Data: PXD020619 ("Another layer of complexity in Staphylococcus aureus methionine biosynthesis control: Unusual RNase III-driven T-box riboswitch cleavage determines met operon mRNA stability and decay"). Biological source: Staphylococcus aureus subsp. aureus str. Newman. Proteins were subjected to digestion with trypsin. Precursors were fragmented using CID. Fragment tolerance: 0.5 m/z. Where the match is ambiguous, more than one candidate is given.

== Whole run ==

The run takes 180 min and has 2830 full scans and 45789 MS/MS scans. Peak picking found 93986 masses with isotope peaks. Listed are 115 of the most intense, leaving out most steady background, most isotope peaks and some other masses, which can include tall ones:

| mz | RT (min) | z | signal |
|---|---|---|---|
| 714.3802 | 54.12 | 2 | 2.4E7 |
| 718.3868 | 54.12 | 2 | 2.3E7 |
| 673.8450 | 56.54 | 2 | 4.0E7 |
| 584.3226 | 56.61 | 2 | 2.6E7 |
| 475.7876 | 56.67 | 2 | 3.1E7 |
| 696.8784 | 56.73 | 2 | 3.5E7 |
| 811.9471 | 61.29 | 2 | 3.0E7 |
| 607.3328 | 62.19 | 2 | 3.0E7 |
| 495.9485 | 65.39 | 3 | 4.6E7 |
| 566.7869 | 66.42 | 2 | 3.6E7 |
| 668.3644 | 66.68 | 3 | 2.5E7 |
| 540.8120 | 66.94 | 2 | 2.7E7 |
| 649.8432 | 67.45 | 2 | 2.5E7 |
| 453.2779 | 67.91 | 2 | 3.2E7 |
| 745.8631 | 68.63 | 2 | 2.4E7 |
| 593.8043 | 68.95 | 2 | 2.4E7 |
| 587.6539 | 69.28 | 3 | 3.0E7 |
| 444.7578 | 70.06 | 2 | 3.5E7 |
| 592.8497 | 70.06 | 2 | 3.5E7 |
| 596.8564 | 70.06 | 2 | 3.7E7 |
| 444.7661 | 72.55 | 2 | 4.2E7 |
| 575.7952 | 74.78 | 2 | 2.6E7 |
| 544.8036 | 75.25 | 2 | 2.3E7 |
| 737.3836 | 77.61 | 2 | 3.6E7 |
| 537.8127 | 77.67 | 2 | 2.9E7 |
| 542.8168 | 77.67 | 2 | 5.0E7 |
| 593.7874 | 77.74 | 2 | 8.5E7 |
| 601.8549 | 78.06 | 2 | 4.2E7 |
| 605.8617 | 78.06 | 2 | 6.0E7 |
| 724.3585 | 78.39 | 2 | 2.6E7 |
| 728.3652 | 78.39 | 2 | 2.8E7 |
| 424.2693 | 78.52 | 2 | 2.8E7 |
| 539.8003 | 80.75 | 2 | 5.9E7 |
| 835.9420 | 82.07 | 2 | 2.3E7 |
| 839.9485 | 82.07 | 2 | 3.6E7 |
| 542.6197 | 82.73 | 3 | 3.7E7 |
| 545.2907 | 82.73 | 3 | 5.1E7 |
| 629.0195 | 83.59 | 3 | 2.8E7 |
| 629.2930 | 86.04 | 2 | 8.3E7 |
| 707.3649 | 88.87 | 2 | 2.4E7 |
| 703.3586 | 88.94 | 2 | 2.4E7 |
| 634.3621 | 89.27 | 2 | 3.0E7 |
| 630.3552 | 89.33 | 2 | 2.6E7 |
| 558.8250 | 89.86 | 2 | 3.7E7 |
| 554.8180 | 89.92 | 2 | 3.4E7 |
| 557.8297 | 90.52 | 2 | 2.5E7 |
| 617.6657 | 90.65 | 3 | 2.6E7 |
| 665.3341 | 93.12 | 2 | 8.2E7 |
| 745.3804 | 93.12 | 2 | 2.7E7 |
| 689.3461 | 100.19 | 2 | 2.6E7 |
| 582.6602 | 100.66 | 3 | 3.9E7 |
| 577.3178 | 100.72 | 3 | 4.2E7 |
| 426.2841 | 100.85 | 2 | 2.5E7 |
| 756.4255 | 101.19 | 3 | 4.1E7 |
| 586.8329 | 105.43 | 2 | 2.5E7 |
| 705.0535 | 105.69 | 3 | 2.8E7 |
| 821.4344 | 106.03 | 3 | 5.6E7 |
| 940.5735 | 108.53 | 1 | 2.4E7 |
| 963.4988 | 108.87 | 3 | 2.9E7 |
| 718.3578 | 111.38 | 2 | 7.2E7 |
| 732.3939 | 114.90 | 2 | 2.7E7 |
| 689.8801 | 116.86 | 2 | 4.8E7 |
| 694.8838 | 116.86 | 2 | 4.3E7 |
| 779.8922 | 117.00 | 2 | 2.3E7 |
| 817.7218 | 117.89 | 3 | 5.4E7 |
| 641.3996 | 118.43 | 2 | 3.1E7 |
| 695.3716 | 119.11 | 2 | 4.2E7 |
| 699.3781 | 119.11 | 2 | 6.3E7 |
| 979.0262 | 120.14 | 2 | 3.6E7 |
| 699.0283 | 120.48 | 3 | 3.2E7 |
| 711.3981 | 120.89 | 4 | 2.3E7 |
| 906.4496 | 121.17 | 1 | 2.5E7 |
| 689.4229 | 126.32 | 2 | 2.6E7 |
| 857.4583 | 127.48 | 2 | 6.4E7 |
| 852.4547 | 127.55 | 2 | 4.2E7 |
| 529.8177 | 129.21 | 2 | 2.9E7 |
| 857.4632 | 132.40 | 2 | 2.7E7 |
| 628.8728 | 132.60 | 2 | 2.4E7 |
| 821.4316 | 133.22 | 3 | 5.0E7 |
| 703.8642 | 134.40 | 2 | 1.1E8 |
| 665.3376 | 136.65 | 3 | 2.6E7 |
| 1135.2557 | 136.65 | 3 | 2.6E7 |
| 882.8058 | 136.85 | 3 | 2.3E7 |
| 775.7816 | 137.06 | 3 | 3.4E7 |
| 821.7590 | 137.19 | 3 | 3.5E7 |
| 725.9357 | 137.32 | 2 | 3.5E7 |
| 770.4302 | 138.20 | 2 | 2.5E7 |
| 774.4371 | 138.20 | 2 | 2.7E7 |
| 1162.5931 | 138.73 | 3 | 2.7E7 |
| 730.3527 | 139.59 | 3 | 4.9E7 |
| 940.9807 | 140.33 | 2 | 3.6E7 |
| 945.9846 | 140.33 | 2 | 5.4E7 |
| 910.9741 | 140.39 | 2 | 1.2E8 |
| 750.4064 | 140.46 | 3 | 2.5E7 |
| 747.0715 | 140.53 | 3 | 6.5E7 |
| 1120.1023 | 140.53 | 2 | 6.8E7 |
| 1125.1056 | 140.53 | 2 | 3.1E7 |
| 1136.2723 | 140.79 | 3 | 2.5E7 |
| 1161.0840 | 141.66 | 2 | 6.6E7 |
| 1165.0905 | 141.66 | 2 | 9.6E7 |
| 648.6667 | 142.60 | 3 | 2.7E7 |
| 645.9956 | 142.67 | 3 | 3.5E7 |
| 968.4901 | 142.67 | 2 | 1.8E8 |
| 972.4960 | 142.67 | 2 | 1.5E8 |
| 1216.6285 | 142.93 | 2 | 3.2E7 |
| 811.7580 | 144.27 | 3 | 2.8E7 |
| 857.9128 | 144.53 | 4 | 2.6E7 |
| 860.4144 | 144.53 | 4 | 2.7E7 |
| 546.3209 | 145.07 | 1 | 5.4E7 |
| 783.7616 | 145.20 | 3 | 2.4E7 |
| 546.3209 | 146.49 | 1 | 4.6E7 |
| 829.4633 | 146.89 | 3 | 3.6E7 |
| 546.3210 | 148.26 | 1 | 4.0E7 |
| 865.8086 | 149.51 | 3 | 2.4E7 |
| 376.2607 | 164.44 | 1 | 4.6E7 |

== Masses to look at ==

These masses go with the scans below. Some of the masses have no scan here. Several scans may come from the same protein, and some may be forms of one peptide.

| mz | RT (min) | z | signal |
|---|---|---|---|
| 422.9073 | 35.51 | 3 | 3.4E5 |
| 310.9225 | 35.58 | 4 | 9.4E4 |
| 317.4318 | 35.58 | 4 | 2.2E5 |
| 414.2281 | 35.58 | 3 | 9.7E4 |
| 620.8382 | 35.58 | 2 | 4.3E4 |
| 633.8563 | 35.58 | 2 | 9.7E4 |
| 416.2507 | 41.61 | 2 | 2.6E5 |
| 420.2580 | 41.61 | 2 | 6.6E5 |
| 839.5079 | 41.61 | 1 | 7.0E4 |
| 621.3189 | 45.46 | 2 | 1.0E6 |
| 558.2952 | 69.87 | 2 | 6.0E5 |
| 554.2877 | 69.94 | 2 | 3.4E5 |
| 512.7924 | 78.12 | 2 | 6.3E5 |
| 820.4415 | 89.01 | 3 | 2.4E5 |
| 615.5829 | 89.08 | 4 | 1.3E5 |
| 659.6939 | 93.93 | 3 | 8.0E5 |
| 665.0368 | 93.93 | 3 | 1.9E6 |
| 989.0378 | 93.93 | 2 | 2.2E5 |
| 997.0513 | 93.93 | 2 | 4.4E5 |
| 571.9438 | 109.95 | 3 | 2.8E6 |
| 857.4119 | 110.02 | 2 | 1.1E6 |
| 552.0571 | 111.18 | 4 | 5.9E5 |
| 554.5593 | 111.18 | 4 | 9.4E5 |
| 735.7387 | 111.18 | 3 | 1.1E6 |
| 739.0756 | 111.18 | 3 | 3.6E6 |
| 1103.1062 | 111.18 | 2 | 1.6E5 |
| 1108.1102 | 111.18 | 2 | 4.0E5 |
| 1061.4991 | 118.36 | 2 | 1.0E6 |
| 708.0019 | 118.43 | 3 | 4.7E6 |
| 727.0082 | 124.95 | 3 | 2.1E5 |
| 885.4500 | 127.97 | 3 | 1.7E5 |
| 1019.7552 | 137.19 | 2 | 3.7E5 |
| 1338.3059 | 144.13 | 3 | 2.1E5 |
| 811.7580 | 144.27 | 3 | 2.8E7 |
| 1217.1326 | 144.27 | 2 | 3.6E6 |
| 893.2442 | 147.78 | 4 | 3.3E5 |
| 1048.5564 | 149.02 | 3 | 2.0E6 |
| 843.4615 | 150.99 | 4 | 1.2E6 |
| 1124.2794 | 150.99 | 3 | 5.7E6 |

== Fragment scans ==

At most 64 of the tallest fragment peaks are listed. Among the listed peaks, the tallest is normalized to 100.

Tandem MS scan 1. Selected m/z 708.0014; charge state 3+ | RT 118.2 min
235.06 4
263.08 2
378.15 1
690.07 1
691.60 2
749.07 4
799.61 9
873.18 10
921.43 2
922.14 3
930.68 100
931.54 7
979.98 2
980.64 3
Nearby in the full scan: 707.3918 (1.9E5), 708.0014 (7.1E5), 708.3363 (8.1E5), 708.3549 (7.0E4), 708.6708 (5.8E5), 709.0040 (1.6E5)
First choice: YVDFTDYEQVEKEITDK
Estimated probability: 0.90
Fragment ions: 930.68: y15++, 873.18: y14++, 799.61: y13++, 235.06: a2+, 749.07: y12++, 263.08: b2+, 921.43: y15-H2O++, 378.15: b3+

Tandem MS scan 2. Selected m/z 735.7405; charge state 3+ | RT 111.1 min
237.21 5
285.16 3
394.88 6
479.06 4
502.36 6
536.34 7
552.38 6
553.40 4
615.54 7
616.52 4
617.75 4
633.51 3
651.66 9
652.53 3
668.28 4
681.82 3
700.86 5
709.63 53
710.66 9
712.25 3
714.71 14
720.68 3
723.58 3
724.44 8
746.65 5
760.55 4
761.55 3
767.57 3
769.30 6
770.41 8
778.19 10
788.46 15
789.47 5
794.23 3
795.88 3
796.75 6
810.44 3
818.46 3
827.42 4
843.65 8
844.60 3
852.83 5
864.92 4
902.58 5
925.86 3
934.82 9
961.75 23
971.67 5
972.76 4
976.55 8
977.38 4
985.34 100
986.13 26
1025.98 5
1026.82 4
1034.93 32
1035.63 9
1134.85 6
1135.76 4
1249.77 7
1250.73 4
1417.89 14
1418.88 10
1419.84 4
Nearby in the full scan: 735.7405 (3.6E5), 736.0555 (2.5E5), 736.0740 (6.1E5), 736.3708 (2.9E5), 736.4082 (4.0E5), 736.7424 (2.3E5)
First choice: HVTTIVHPADYQEVLTLLR
Estimated probability: 0.99
Fragment ions: 985.34: y17++, 709.63: y12++, 1034.93: y18++, 788.46: b7+, 714.71: y6+, 1417.89: y12+, 1418.88: y12+ isotope, 778.19: y13++, 934.82: y16++, 843.65: y7+, 1249.77: y10+, 536.34: b10++, 615.54: y5+, 502.36: y4+, 394.88: b7++, 1134.85: y9+, 552.38: b5+, 789.47: b7+ isotope, 971.67: y8+, 237.21: b2+, 746.65: b13++, 1250.73: y10+ isotope, 479.06: b9++, 972.76: y8+ isotope, 760.55: a7+, 1135.76: y9+ isotope, 633.51: b6-H2O+, 844.60: y7+ isotope

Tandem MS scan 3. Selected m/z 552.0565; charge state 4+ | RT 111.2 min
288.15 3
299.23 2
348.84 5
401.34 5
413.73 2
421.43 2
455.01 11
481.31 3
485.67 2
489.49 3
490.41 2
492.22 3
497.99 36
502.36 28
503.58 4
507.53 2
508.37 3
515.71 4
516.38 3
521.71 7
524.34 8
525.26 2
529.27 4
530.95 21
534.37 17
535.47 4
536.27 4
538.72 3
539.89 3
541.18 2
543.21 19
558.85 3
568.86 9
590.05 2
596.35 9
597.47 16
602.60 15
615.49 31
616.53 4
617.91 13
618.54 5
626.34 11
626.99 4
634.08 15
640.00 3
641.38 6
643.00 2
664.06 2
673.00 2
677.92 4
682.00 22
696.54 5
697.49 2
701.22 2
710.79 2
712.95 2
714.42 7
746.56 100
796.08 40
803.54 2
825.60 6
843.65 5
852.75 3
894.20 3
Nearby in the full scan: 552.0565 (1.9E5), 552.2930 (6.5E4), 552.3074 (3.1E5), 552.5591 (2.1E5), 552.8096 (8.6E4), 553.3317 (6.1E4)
The same neutral mass as scan 2, in a different charge state and at about the same time. Shared peaks include that scan's b13++, y4+ and y5+.
First choice: HVTTIVHPADYQEVLTLLR
Estimated probability: 0.99
Fragment ions: 746.56: b13++, 796.08: b14++, 497.99: b13+++, 615.49: y5+, 502.36: y4+, 682.00: b12++, 530.95: b14+++, 534.37: b5-H2O+, 597.47: y5-H2O+, 602.60: b16+++, 617.91: b11++, 455.01: b12+++, 568.86: b15+++, 825.60: y7-H2O+, 401.34: y3+, 696.54: y6-H2O+, 535.47: b5-H2O+ isotope, 616.53: y5+ isotope, 697.49: y6-H2O+ isotope

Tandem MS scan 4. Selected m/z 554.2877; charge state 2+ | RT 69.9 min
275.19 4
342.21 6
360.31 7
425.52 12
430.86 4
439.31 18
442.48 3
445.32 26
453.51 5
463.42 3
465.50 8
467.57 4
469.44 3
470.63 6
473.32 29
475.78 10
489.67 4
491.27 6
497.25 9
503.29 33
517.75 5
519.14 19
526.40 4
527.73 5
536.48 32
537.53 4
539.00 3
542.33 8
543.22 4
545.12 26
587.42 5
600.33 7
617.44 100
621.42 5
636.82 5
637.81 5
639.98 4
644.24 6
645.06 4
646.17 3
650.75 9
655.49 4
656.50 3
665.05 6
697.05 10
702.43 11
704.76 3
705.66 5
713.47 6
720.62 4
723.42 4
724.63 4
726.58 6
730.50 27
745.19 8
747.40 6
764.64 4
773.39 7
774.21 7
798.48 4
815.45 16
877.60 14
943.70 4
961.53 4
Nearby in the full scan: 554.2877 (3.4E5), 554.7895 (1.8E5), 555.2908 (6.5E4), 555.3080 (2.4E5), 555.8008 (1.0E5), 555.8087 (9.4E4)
First choice: ETFINDIQK
Estimated probability: 0.99
Fragment ions: 617.44: y5+, 503.29: y4+, 473.32: b4-H2O+, 730.50: y6+, 545.12: p-H2O++, 439.31: y7++, 815.45: b7-H2O+, 877.60: y7+, 702.43: b6-H2O+, 600.33: y5-NH3+, 360.31: b3-H2O+, 713.47: y6-NH3+, 491.27: b4+, 587.42: b5-H2O+, 275.19: y2+

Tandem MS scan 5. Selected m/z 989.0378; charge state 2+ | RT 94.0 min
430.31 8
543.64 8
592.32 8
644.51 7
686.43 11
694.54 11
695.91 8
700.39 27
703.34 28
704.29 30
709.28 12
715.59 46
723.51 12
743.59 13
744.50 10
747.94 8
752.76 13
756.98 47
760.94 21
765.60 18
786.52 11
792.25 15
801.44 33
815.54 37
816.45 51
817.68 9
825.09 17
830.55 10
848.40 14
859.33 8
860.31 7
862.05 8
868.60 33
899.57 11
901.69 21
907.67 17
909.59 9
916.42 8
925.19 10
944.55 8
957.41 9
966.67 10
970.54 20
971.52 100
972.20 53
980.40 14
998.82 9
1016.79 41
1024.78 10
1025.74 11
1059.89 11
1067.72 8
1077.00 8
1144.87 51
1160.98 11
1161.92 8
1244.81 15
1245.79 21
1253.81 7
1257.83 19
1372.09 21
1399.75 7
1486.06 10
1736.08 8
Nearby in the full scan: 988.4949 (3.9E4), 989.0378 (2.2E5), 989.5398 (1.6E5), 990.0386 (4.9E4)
First choice: QLSYNNIKDADATLALVK
Estimated probability: 0.99
Fragment ions: 816.45: b7-NH3+, 1144.87: y11+, 715.59: y7+, 1016.79: y10+, 815.54: b7-H2O+, 868.60: y16++, 703.34: b6-NH3+, 1372.09: y13+, 1245.79: b11-NH3+, 901.69: y9+, 1257.83: y12+, 825.09: y15++, 1244.81: b11-H2O+, 980.40: p-H2O++, 743.59: y14++, 925.19: y17++, 830.55: y8+, 1486.06: y14+, 543.64: y5+, 916.42: b17++ or y17-H2O++, 1736.08: y16+, 944.55: b8-NH3+, 430.31: y4+, 644.51: y6+

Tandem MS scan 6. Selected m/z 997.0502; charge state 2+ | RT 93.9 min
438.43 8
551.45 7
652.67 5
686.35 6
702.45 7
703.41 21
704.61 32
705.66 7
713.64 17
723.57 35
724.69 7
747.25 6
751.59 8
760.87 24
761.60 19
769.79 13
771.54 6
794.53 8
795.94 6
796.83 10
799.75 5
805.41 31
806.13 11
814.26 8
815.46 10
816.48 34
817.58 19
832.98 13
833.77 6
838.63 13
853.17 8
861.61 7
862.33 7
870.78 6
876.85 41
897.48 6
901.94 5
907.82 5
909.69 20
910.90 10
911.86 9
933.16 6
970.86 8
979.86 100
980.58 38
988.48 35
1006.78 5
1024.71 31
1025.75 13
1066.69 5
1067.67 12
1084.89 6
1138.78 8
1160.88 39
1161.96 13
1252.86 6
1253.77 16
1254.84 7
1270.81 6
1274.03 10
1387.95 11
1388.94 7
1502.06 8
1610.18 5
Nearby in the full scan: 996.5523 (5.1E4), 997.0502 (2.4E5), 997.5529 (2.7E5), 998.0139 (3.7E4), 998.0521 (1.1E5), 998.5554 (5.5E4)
Relative to scan 5, this peptide measures about 16.02 Da heavier. Shifted by that mass, divided by the ion's charge: scan 5's y11+ to 1160.88, y12+ to 1274.03, y13+ to 1387.95, y14+ to 1502.06, y14++ to 751.59.
First choice: QLSYNNIK[Label:13C(6)15N(2)]DADATLALVK[Label:13C(6)15N(2)]
Estimated probability: 0.99
Fragment ions: 876.85: y16++, 1160.88: y11+, 988.48: p-H2O++, 723.57: y7+, 816.48: b7-NH3+, 1024.71: y10+, 703.41: b6-NH3+, 909.69: y9+, 817.58: b7-NH3+ isotope, 1253.77: b11-NH3+, 838.63: y8+, 1025.75: y10+ isotope, 1161.96: y11+ isotope, 832.98: y15++, 1067.67: b9-NH3+, 1387.95: y13+, 1274.03: y12+, 815.46: b7-H2O+, 814.26: b15++, 751.59: y14++, 438.43: y4+, 1138.78: b10-NH3+, 1502.06: y14+, 1254.84: b11-NH3+ isotope, 551.45: y5+, 1388.94: y13+ isotope, 724.69: y7+ isotope, 702.45: b6-H2O+, 1252.86: b11-H2O+, 933.16: y17++, 1270.81: b11+, 1066.69: b9-H2O+, 1006.78: y10-H2O+, 652.67: y6+

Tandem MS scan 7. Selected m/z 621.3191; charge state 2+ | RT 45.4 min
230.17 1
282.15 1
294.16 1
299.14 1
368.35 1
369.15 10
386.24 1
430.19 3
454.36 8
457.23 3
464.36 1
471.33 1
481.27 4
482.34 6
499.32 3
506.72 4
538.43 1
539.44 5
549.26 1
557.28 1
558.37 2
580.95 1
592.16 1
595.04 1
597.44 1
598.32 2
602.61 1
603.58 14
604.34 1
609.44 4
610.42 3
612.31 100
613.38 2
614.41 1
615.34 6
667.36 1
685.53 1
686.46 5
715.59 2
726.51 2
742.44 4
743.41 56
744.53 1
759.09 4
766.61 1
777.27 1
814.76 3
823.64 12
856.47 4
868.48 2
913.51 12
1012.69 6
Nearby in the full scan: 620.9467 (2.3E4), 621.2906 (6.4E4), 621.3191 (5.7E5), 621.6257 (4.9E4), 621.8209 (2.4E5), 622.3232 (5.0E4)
First choice: QTVGIGAGQMNR[Label:13C(6)15N(4)]
Estimated probability: 0.99
Fragment ions: 612.31: p-H2O++, 743.41: y7+, 913.51: y9+, 369.15: b4-NH3+, 615.34: y5+, 1012.69: y10+, 482.34: b5-NH3+, 539.44: b6-NH3+, 686.46: y6+, 481.27: b5-H2O+, 506.72: y10++, 609.44: b7-H2O+, 856.47: y8+, 499.32: b5+, 430.19: y3+, 457.23: y9++, 558.37: y4+, 744.53: y7+ isotope

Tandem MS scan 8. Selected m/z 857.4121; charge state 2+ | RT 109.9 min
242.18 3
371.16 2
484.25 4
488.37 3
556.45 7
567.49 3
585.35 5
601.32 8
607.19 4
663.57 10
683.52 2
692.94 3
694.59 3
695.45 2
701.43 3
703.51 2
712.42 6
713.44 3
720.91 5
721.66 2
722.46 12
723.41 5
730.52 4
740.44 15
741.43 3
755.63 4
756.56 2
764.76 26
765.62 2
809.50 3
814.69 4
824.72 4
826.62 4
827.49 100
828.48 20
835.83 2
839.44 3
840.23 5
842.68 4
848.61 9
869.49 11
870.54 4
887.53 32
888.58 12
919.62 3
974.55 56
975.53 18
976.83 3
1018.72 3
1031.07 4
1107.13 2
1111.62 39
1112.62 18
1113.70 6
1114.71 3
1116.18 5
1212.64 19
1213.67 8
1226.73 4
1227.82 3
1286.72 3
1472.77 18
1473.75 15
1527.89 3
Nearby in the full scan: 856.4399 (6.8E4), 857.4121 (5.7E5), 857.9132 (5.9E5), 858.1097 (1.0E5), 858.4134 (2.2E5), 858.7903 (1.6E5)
First choice: SVSDLTHFPEIMDGR[Label:13C(6)15N(4)]
Estimated probability: 0.99
Fragment ions: 827.49: y7+, 974.55: y8+, 1111.62: y9+, 887.53: b8+, 764.76: y13++, 828.48: y7+ isotope, 1212.64: y10+, 1472.77: b13+, 975.53: y8+ isotope, 1112.62: y9+ isotope, 1473.75: b13+ isotope, 740.44: b7+, 888.58: b8+ isotope, 722.46: b7-H2O+, 869.49: b8-H2O+, 663.57: y11++, 848.61: p-H2O++, 601.32: y5+, 1213.67: y10+ isotope, 556.45: y9++, 720.91: y12++, 585.35: b6-H2O+, 723.41: b7-H2O+ isotope, 1226.73: b11+, 870.54: b8-H2O+ isotope, 484.25: b5-H2O+, 730.52: y6+, 741.43: b7+ isotope, 1527.89: y13+, 488.37: y4+, 809.50: y7-H2O+, 242.18: y2+, 1227.82: b11+ isotope, 371.16: b4-H2O+

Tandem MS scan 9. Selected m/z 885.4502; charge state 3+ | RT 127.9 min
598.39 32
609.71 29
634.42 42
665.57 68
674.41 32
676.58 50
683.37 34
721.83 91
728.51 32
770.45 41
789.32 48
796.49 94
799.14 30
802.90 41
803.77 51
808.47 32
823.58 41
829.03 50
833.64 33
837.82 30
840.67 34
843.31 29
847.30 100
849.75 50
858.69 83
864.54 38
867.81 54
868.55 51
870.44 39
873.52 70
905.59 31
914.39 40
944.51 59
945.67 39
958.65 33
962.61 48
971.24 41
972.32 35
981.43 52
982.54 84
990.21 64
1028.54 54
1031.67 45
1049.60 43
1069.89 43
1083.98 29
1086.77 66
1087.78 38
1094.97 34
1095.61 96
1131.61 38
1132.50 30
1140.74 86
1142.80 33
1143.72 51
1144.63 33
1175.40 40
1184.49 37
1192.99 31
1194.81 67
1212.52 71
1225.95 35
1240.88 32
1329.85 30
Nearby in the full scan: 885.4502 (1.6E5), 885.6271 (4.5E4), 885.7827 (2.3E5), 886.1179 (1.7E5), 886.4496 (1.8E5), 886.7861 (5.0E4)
First choice: [Carbamidomethyl]-KC[Carbamidomethyl]QSLQAIDEVLYSGQTGMLSLR
Estimated probability: 0.70
Could also be: other, 0.30
Fragment ions: 847.30: b14++, 1140.74: b20++, 873.52: b7+, 665.57: b11++, 990.21: b17++, 803.77: b13++, 676.58: y6+, 962.61: y9+, 1049.60: y10+, 1184.49: b21++, 1240.88: b22++, 674.41: b5+, 905.59: y8+, 1329.85: b11+, 1083.98: b19++

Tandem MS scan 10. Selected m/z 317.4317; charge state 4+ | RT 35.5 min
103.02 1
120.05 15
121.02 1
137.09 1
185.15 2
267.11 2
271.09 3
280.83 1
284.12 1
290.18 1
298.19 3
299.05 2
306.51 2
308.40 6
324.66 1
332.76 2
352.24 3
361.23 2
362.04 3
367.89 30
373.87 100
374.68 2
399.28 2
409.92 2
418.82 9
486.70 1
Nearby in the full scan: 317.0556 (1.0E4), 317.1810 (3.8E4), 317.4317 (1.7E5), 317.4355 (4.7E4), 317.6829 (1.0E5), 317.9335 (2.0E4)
First choice: FFK[Label:13C(6)15N(2)]GDK[Label:13C(6)15N(2)]ETLR[Label:13C(6)15N(4)]
Estimated probability: 0.99
Fragment ions: 373.87: y9+++, 120.05: imm F, 418.82: y7++, 298.19: y2+, 409.92: y7-H2O++, 185.15: y1+

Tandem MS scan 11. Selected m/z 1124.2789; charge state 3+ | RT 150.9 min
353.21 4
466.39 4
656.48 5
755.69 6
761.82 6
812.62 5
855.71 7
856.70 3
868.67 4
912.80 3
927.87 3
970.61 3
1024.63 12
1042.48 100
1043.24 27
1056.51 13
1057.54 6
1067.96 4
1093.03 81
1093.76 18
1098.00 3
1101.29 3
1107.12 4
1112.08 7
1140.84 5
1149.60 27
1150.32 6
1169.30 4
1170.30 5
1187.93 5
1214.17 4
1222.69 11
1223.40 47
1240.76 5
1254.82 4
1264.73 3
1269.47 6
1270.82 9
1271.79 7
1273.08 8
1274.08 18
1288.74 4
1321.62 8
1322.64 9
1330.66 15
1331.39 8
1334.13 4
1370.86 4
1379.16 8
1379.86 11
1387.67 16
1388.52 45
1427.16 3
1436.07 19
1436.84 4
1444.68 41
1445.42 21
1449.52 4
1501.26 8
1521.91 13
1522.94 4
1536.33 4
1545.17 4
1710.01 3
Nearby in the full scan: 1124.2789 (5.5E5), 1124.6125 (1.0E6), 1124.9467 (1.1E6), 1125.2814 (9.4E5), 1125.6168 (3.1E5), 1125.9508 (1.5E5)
First choice: GLLSIIDNTFLTPYLSTPLAEGADIVLHSATK
Estimated probability: 0.99
Fragment ions: 1042.48: y20++, 1093.03: y21++, 1444.68: y27++, 1149.60: y22++, 1436.07: y27-NH3++, 1093.76: y11-H2O+, 1387.67: y26++, 1330.66: y25++, 1056.51: b10-H2O+, 1521.91: y15+, 1222.69: y23++ or y12-H2O+, 1270.82: b12-H2O+, 1501.26: y28++, 1321.62: y25-H2O++ or y25-NH3++, 1273.08: y24++, 855.71: y17++, 1150.32: b22-H2O++, 1240.76: y12+, 1522.94: y15+ isotope, 353.21: b4-H2O+, 466.39: b5-H2O+, 1288.74: b12+, 868.67: y8+, 1710.01: y17+

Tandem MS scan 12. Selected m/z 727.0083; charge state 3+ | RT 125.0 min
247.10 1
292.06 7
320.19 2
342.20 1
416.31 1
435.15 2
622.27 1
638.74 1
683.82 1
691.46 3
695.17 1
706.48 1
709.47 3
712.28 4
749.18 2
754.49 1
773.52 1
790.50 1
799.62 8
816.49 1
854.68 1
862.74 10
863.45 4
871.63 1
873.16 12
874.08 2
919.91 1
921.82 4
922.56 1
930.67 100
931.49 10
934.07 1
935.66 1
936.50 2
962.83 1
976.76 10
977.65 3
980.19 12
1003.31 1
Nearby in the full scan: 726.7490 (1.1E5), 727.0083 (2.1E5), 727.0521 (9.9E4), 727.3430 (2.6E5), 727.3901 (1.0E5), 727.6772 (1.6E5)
First choice: [Carbamidomethyl]-YVDFTDYEQVEKEITDK
Estimated probability: 0.35
Could also be: other, 0.65
Fragment ions: 930.67: y15++, 873.16: y14++, 980.19: y16++, 862.74: y7+, 799.62: y13++, 292.06: a2+, 691.46: y11++, 320.19: b2+

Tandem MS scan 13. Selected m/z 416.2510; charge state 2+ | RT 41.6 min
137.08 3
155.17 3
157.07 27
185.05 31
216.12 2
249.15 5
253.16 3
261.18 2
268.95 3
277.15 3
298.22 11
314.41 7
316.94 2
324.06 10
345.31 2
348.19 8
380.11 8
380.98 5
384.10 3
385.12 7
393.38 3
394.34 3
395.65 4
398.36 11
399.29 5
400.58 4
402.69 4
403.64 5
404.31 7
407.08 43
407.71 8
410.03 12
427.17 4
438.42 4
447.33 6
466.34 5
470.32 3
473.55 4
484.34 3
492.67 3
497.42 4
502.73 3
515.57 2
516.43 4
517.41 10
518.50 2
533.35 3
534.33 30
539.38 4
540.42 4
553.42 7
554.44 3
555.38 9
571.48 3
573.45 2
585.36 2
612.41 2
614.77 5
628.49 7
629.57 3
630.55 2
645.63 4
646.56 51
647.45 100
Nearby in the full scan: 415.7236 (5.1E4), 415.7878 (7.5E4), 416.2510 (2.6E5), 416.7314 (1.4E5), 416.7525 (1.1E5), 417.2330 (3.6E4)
First choice: AILSVSNK
Estimated probability: 0.99
Fragment ions: 647.45: y6+, 407.08: p-H2O++, 185.05: b2+, 534.33: y5+, 157.07: a2+, 298.22: b3+, 517.41: y5-NH3+, 324.06: y6++, 348.19: y3+, 553.42: b6-H2O+, 447.33: y4+, 466.34: b5-H2O+, 484.34: b5+, 571.48: b6+, 554.44: b6-H2O+ isotope, 261.18: y2+, 518.50: y5-NH3+ isotope

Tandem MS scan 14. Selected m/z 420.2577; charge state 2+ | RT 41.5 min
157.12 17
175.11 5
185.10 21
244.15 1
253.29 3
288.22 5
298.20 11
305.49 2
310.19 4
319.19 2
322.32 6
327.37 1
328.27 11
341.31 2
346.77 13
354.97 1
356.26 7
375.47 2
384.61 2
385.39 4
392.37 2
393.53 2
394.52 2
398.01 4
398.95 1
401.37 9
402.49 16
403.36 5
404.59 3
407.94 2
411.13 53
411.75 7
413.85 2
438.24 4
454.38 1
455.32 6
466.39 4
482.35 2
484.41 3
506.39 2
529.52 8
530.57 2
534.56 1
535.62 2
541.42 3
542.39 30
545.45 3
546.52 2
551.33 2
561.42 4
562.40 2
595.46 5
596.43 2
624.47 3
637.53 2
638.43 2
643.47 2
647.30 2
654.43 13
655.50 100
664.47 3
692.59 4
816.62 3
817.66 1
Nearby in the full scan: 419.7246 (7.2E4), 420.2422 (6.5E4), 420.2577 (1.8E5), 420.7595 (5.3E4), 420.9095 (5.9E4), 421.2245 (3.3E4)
Against scan 13, this peptide measures about 8.01 Da heavier. Shared peaks include scan 13's b2+, b3+ and b5+. Moved by the same mass, divided by the ion's charge: that scan's y3+ to 356.26, y4+ to 455.32, y5+ to 542.39, y6+ to 655.50, y6++ to 328.27.
First choice: AILSVSNK[Label:13C(6)15N(2)]
Estimated probability: 0.99
Fragment ions: 655.50: y6+, 411.13: p-H2O++, 542.39: y5+, 185.10: b2+, 157.12: a2+, 328.27: y6++, 298.20: b3+, 356.26: y3+, 455.32: y4+, 466.39: b5-H2O+, 385.39: b4+, 438.24: y4-NH3+, 484.41: b5+

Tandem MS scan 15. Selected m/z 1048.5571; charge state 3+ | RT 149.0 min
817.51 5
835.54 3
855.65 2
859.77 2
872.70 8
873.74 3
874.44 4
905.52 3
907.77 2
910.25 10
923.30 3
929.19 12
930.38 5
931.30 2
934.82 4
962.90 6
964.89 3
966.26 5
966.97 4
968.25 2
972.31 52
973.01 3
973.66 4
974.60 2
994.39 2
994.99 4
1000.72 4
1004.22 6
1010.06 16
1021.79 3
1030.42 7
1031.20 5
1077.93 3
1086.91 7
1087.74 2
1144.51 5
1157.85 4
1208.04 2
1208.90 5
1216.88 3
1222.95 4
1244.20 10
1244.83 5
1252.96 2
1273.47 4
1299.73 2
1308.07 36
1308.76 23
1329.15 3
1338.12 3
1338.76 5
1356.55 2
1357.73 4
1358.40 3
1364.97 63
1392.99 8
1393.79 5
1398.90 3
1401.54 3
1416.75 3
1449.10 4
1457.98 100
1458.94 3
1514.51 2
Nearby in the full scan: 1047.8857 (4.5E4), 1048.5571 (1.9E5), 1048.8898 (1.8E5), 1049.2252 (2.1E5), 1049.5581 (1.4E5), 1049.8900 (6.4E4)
First choice: LSLGVENYEDIERDIIQALDKAQIGEIV
Estimated probability: 0.90
Fragment ions: 972.31: y9+, 1308.07: b23++, 929.19: b25+++, 910.25: b24+++, 1392.99: b25++

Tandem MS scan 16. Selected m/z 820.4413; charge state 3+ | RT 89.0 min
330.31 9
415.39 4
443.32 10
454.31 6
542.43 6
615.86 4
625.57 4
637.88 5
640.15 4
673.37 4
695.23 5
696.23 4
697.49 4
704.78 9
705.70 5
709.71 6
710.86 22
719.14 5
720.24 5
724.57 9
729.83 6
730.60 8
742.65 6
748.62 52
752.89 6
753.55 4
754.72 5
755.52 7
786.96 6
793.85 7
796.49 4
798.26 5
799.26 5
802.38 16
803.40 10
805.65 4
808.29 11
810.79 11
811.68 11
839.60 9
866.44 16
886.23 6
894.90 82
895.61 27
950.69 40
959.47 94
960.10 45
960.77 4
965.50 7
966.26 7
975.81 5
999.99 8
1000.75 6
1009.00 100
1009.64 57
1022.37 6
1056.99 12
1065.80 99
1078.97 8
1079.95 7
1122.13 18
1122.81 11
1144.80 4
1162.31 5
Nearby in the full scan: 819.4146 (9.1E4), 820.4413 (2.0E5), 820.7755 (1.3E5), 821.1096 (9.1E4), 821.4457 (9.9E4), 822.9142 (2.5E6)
First choice: TDILVEGVQDDK[Label:13C(6)15N(2)]YK[Label:13C(6)15N(2)]DVNGLVSK[Label:13C(6)15N(2)]
Estimated probability: 0.99
Fragment ions: 1009.00: y18++, 1065.80: y19++, 959.47: y17++, 894.90: y16++, 748.62: y20+++, 950.69: y17-H2O++, 710.86: y19+++, 1122.13: y20++, 802.38: b14-H2O++ or b14-NH3++, 866.44: y15++, 810.79: b14++, 808.29: y14-H2O++, 443.32: b4+, 330.31: b3+, 724.57: y7+, 839.60: y8+, 454.31: y4+, 542.43: b5+, 975.81: y9+, 625.57: y6+

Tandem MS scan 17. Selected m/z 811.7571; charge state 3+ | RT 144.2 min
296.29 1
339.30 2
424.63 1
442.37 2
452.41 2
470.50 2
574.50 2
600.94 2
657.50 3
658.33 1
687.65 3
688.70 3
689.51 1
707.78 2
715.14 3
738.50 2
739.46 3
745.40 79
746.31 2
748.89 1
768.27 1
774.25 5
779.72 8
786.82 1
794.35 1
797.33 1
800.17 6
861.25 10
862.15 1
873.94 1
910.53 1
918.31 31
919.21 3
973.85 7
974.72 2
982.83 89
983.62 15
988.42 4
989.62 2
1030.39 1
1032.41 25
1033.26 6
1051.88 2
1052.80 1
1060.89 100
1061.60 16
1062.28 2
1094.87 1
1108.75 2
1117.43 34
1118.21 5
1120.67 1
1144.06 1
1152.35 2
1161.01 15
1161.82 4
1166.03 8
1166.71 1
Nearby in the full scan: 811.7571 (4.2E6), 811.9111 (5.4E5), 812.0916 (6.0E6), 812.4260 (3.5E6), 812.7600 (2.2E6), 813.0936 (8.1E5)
First choice: LSLGVENYEDIERDIIQALDK
Estimated probability: 0.99
Fragment ions: 1060.89: y18++, 982.83: y16++, 745.40: y19+++, 1117.43: y19++, 918.31: y15++, 1032.41: y17++, 1161.01: y20++, 861.25: y14++, 779.72: y13++, 774.25: y20+++, 988.42: b9-NH3+, 715.14: y12++, 657.50: y11++, 687.65: y6+, 470.50: b5+

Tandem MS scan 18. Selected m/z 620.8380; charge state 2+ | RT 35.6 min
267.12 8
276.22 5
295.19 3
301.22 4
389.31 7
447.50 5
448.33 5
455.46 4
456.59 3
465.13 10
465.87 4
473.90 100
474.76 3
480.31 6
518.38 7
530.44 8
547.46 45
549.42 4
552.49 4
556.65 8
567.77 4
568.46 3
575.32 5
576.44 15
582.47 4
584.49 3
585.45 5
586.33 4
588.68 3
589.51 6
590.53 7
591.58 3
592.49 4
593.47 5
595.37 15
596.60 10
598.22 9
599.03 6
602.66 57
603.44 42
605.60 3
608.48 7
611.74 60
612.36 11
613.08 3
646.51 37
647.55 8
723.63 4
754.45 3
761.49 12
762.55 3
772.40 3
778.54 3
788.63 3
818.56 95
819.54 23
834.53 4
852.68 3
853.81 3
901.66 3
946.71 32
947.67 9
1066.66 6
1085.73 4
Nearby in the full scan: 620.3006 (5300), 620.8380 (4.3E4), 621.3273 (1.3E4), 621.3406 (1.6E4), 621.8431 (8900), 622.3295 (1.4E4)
First choice: FFKGDKETLR
Estimated probability: 0.99
Fragment ions: 473.90: y8++, 818.56: y7+, 611.74: p-H2O++, 547.46: y9++, 646.51: y5+, 946.71: y8+, 819.54: y7+ isotope, 595.37: b5+, 761.49: y6+, 465.13: y8-H2O++, 947.67: y8+ isotope, 647.55: y5+ isotope, 389.31: y3+, 518.38: y4+, 480.31: b4+, 1066.66: b9+, 834.53: b7-H2O+, 762.55: y6+ isotope, 295.19: b2+

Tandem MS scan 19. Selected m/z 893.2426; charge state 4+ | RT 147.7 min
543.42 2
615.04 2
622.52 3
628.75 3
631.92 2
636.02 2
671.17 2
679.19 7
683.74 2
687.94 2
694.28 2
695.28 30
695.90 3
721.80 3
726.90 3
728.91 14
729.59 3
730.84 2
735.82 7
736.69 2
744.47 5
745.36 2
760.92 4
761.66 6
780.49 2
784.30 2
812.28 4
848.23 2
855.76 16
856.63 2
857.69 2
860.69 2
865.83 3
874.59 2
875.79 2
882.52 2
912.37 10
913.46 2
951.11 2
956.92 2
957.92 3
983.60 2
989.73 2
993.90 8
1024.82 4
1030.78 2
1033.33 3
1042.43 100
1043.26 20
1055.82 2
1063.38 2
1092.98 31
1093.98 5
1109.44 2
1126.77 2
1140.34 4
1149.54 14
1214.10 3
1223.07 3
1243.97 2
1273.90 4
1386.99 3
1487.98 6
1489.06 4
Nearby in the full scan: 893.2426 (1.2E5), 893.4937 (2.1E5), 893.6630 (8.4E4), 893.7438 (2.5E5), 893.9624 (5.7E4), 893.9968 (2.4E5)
Against scan 11, this peptide measures about 199.13 Da heavier. The peaks in common include that scan's y17++, y20++, y21++ and y22++. Moved by the same mass: that scan's b12+ to 1487.98 (b14+ here).
First choice: AKGLLSIIDNTFLTPYLSTPLAEGADIVLHSATK
Estimated probability: 0.90
Fragment ions: 1042.43: y20++, 1092.98: y21++, 695.28: y20+++, 855.76: y17++, 1149.54: y22++, 728.91: y21+++, 912.37: y18++, 761.66: y15++, 1487.98: b14+, 744.47: b14++, 1489.06: b14+ isotope, 1386.99: b13+, 543.42: y5+

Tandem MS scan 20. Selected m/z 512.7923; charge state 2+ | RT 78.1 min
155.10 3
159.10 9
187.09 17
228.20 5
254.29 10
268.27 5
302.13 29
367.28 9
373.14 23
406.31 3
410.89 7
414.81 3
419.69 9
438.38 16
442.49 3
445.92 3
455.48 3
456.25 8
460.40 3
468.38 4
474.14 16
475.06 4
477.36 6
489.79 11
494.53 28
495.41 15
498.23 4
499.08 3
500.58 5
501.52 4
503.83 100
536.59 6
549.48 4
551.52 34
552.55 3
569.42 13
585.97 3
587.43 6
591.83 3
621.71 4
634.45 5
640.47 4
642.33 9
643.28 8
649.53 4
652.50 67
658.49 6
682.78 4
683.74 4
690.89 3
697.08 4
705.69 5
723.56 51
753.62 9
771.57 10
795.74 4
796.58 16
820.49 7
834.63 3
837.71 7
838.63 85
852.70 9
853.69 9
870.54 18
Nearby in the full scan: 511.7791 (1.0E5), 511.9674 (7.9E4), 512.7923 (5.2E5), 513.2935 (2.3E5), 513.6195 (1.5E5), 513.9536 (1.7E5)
Against scan 6, this peptide measures about 968.52 Da lighter. Shared peaks include scan 6's y4+, y5+, y6+, y7+ and y8+. Shifted by that mass: scan 6's b11+ to 302.13 (b3+ here).
First choice: DADATLALVK[Label:13C(6)15N(2)]
Estimated probability: 0.99
Fragment ions: 503.83: p-H2O++, 838.63: y8+, 652.50: y6+, 723.56: y7+, 551.52: y5+, 302.13: b3+, 373.14: b4+, 870.54: b9+, 187.09: b2+, 474.14: b5+, 438.38: y4+, 569.42: b6-H2O+, 254.29: y2+, 771.57: b8+, 367.28: y3+, 159.10: a2+, 456.25: b5-H2O+, 820.49: y8-H2O+, 658.49: b7+, 587.43: b6+, 634.45: y6-H2O+, 475.06: b5+ isotope, 155.10: y1+, 552.55: y5+ isotope

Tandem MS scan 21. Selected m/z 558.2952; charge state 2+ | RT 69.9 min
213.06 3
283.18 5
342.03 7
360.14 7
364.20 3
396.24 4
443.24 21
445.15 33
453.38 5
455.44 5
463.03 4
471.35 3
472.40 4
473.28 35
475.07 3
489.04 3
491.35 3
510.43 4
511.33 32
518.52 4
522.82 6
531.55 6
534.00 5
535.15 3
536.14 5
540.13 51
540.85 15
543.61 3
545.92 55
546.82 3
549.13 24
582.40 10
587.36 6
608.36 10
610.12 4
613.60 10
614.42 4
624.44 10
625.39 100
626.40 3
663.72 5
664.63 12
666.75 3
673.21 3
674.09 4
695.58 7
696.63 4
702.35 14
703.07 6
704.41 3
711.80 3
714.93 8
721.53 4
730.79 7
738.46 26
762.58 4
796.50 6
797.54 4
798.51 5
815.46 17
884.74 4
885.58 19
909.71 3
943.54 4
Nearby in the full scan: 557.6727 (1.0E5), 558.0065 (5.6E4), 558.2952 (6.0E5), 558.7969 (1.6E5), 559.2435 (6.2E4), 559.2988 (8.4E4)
Against scan 4, the neutral mass is about 8.02 Da heavier. Shared peaks include scan 4's b4+. Shifted by that mass: scan 4's y2+ to 283.18, y4+ to 511.33, y5+ to 625.39, y6+ to 738.46, y7+ to 885.58.
First choice: ETFINDIQK[Label:13C(6)15N(2)]
Estimated probability: 0.99
Fragment ions: 625.39: y5+, 473.28: b4-H2O+, 511.33: y4+, 738.46: y6+, 549.13: p-H2O++, 443.24: y7++, 885.58: y7+, 815.46: b7-H2O+, 702.35: b6-H2O+, 608.36: y5-NH3+, 360.14: b3-H2O+, 587.36: b5-H2O+, 283.18: y2+, 943.54: b8-H2O+, 396.24: y3+, 721.53: y6-NH3+, 213.06: b2-H2O+, 491.35: b4+, 626.40: y5+ isotope

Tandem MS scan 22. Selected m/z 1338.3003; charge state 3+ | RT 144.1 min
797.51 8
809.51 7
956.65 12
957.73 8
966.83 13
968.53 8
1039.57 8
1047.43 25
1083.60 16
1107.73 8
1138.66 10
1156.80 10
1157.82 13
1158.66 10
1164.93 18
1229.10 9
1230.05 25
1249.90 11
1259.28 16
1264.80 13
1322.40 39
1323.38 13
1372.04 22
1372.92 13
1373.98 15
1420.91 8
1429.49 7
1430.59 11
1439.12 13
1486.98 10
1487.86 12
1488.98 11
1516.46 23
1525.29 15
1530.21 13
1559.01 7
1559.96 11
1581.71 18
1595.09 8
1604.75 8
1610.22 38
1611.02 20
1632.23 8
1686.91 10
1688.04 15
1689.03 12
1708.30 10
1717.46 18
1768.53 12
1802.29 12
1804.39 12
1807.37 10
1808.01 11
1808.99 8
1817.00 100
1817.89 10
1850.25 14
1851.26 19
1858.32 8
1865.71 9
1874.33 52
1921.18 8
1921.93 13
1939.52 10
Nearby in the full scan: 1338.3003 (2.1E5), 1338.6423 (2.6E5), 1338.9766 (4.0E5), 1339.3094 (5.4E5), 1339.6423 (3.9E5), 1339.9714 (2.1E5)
First choice: HMNPC[Carbamidomethyl]GVGIGDTIEQAFQHAYEADSQSIFGGIVALNR[Label:13C(6)15N(4)]
Estimated probability: 0.85
Could also be: other, 0.15
Fragment ions: 1047.43: b19++, 1372.04: y13+, 1851.26: y17+ isotope, 1850.25: y17+, 1372.92: y13+ isotope, 966.83: b9+, 956.65: y9+, 1156.80: y11+, 1686.91: y16+, 1486.98: y14+, 1138.66: b11+, 957.73: y9+ isotope, 1858.32: b35++, 1921.18: y18+, 809.51: y8+

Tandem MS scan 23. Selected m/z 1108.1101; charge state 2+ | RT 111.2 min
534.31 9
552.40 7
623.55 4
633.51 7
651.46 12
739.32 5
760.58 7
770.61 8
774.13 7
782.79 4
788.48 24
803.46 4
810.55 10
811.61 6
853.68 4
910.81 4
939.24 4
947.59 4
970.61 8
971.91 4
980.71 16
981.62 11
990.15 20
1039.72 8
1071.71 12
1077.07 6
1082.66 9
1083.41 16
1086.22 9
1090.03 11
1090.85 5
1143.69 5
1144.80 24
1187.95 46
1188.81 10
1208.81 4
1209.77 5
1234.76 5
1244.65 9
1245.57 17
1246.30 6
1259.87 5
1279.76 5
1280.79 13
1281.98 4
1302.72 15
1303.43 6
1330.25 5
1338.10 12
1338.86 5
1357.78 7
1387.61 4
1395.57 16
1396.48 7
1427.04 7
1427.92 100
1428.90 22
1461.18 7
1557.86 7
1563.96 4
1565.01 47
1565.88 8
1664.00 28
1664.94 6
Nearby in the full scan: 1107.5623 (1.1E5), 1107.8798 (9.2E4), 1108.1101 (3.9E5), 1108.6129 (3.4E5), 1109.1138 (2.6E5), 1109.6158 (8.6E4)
Compared with scan 2, this peptide measures about 10.01 Da heavier. The peaks in common include scan 2's b5+ and b7+. Shifted by that mass, divided by the ion's charge: scan 2's y7+ to 853.68, y9+ to 1144.80, y10+ to 1259.87, y12+ to 1427.92, y17++ to 990.15.
First choice: HVTTIVHPADYQEVLTLLR[Label:13C(6)15N(4)]
Estimated probability: 0.99
Fragment ions: 1427.92: y12+, 1565.01: y13+, 1664.00: y14+, 1144.80: y9+, 788.48: b7+, 1428.90: y12+ isotope, 990.15: y17++, 1071.71: b10+, 651.46: b6+, 534.31: b5-H2O+, 1039.72: y18++, 770.61: b7-H2O+, 1565.88: y13+ isotope, 760.58: a7+, 552.40: b5+, 633.51: b6-H2O+, 1664.94: y14+ isotope, 1259.87: y10+, 1234.76: b11+, 853.68: y7+, 623.55: a6+

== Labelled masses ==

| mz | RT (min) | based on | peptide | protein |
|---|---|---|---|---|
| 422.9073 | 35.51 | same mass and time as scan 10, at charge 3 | FFK[Label:13C(6)15N(2)]GDK[Label:13C(6)15N(2)]ETLR[Label:13C(6)15N(4)] | purH |
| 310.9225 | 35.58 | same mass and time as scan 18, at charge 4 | FFKGDKETLR | purH |
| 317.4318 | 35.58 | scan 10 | FFK[Label:13C(6)15N(2)]GDK[Label:13C(6)15N(2)]ETLR[Label:13C(6)15N(4)] | purH |
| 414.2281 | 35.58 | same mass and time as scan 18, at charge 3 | FFKGDKETLR | purH |
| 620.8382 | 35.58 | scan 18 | FFKGDKETLR | purH |
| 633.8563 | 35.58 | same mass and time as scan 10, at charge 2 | FFK[Label:13C(6)15N(2)]GDK[Label:13C(6)15N(2)]ETLR[Label:13C(6)15N(4)] | purH |
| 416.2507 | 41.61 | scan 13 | AILSVSNK | purH |
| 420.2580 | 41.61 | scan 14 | AILSVSNK[Label:13C(6)15N(2)] | purH |
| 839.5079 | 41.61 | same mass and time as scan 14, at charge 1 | AILSVSNK[Label:13C(6)15N(2)] | purH |
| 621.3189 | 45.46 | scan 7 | QTVGIGAGQMNR[Label:13C(6)15N(4)] | purH |
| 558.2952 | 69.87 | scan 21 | ETFINDIQK[Label:13C(6)15N(2)] | Uncharacterized protein (A0A0H3KCG1) |
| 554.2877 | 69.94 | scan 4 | ETFINDIQK | Uncharacterized protein (A0A0H3KCG1) |
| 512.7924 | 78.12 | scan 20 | DADATLALVK[Label:13C(6)15N(2)] | purH |
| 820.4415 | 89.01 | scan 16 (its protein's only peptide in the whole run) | TDILVEGVQDDK[Label:13C(6)15N(2)]YK[Label:13C(6)15N(2)]DVNGLVSK[Label:13C(6)15N(2)] | Phage exonuclease (A0A0H3K9M8) (rests on one peptide) |
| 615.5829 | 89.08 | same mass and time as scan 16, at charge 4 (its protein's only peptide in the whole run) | TDILVEGVQDDK[Label:13C(6)15N(2)]YK[Label:13C(6)15N(2)]DVNGLVSK[Label:13C(6)15N(2)] | Phage exonuclease (A0A0H3K9M8) (rests on one peptide) |
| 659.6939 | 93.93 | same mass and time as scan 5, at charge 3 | QLSYNNIKDADATLALVK | purH |
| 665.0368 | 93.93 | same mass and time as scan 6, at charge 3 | QLSYNNIK[Label:13C(6)15N(2)]DADATLALVK[Label:13C(6)15N(2)] | purH |
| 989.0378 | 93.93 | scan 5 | QLSYNNIKDADATLALVK | purH |
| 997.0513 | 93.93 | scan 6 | QLSYNNIK[Label:13C(6)15N(2)]DADATLALVK[Label:13C(6)15N(2)] | purH |
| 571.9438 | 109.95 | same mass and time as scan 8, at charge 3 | SVSDLTHFPEIMDGR[Label:13C(6)15N(4)] | purH |
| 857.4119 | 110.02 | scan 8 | SVSDLTHFPEIMDGR[Label:13C(6)15N(4)] | purH |
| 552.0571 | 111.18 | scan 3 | HVTTIVHPADYQEVLTLLR | purH |
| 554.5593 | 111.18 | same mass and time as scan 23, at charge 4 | HVTTIVHPADYQEVLTLLR[Label:13C(6)15N(4)] | purH |
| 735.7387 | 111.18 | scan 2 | HVTTIVHPADYQEVLTLLR | purH |
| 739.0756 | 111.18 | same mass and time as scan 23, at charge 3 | HVTTIVHPADYQEVLTLLR[Label:13C(6)15N(4)] | purH |
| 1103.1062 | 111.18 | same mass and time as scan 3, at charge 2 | HVTTIVHPADYQEVLTLLR | purH |
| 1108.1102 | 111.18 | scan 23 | HVTTIVHPADYQEVLTLLR[Label:13C(6)15N(4)] | purH |
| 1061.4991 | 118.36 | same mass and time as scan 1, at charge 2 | YVDFTDYEQVEKEITDK | homocysteine desulfhydrase (A0A0H3KEB2) |
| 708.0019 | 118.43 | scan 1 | YVDFTDYEQVEKEITDK | homocysteine desulfhydrase (A0A0H3KEB2) |
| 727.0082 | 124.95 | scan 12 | [Carbamidomethyl]-YVDFTDYEQVEKEITDK (only a guess) | homocysteine desulfhydrase (A0A0H3KEB2), if the peptide is right |
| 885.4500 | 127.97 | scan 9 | [Carbamidomethyl]-KC[Carbamidomethyl]QSLQAIDEVLYSGQTGMLSLR (uncertain) | homocysteine desulfhydrase (A0A0H3KEB2), if the peptide is right |
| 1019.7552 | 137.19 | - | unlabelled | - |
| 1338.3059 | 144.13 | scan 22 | HMNPC[Carbamidomethyl]GVGIGDTIEQAFQHAYEADSQSIFGGIVALNR[Label:13C(6)15N(4)] | purH |
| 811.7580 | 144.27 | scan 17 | LSLGVENYEDIERDIIQALDK | homocysteine desulfhydrase (A0A0H3KEB2) |
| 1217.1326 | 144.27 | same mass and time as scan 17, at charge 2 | LSLGVENYEDIERDIIQALDK | homocysteine desulfhydrase (A0A0H3KEB2) |
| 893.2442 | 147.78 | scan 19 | AKGLLSIIDNTFLTPYLSTPLAEGADIVLHSATK | homocysteine desulfhydrase (A0A0H3KEB2) |
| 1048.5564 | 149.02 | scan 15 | LSLGVENYEDIERDIIQALDKAQIGEIV | homocysteine desulfhydrase (A0A0H3KEB2) |
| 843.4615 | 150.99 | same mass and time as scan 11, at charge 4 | GLLSIIDNTFLTPYLSTPLAEGADIVLHSATK | homocysteine desulfhydrase (A0A0H3KEB2) |
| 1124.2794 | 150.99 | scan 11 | GLLSIIDNTFLTPYLSTPLAEGADIVLHSATK | homocysteine desulfhydrase (A0A0H3KEB2) |

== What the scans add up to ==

- Scans 1, 11, 15, 17 and 19: 5 peptides of homocysteine desulfhydrase (NWMN_0351, A0A0H3KEB2). These scans cover residues 116-132, 160-193 and 340-367 of its 367 residues. Scans 9 and 12 may belong here too.
- Scans 2, 3, 5, 6, 7, 8, 10, 13, 14, 18, 20, 22 and 23: 8 peptides of Bifunctional purine biosynthesis protein PurH (purH, A6QFT1). These scans cover residues 4-11, 47-61, 139-157, 187-196, 227-244, 256-292 and 405-416 of its 492 residues.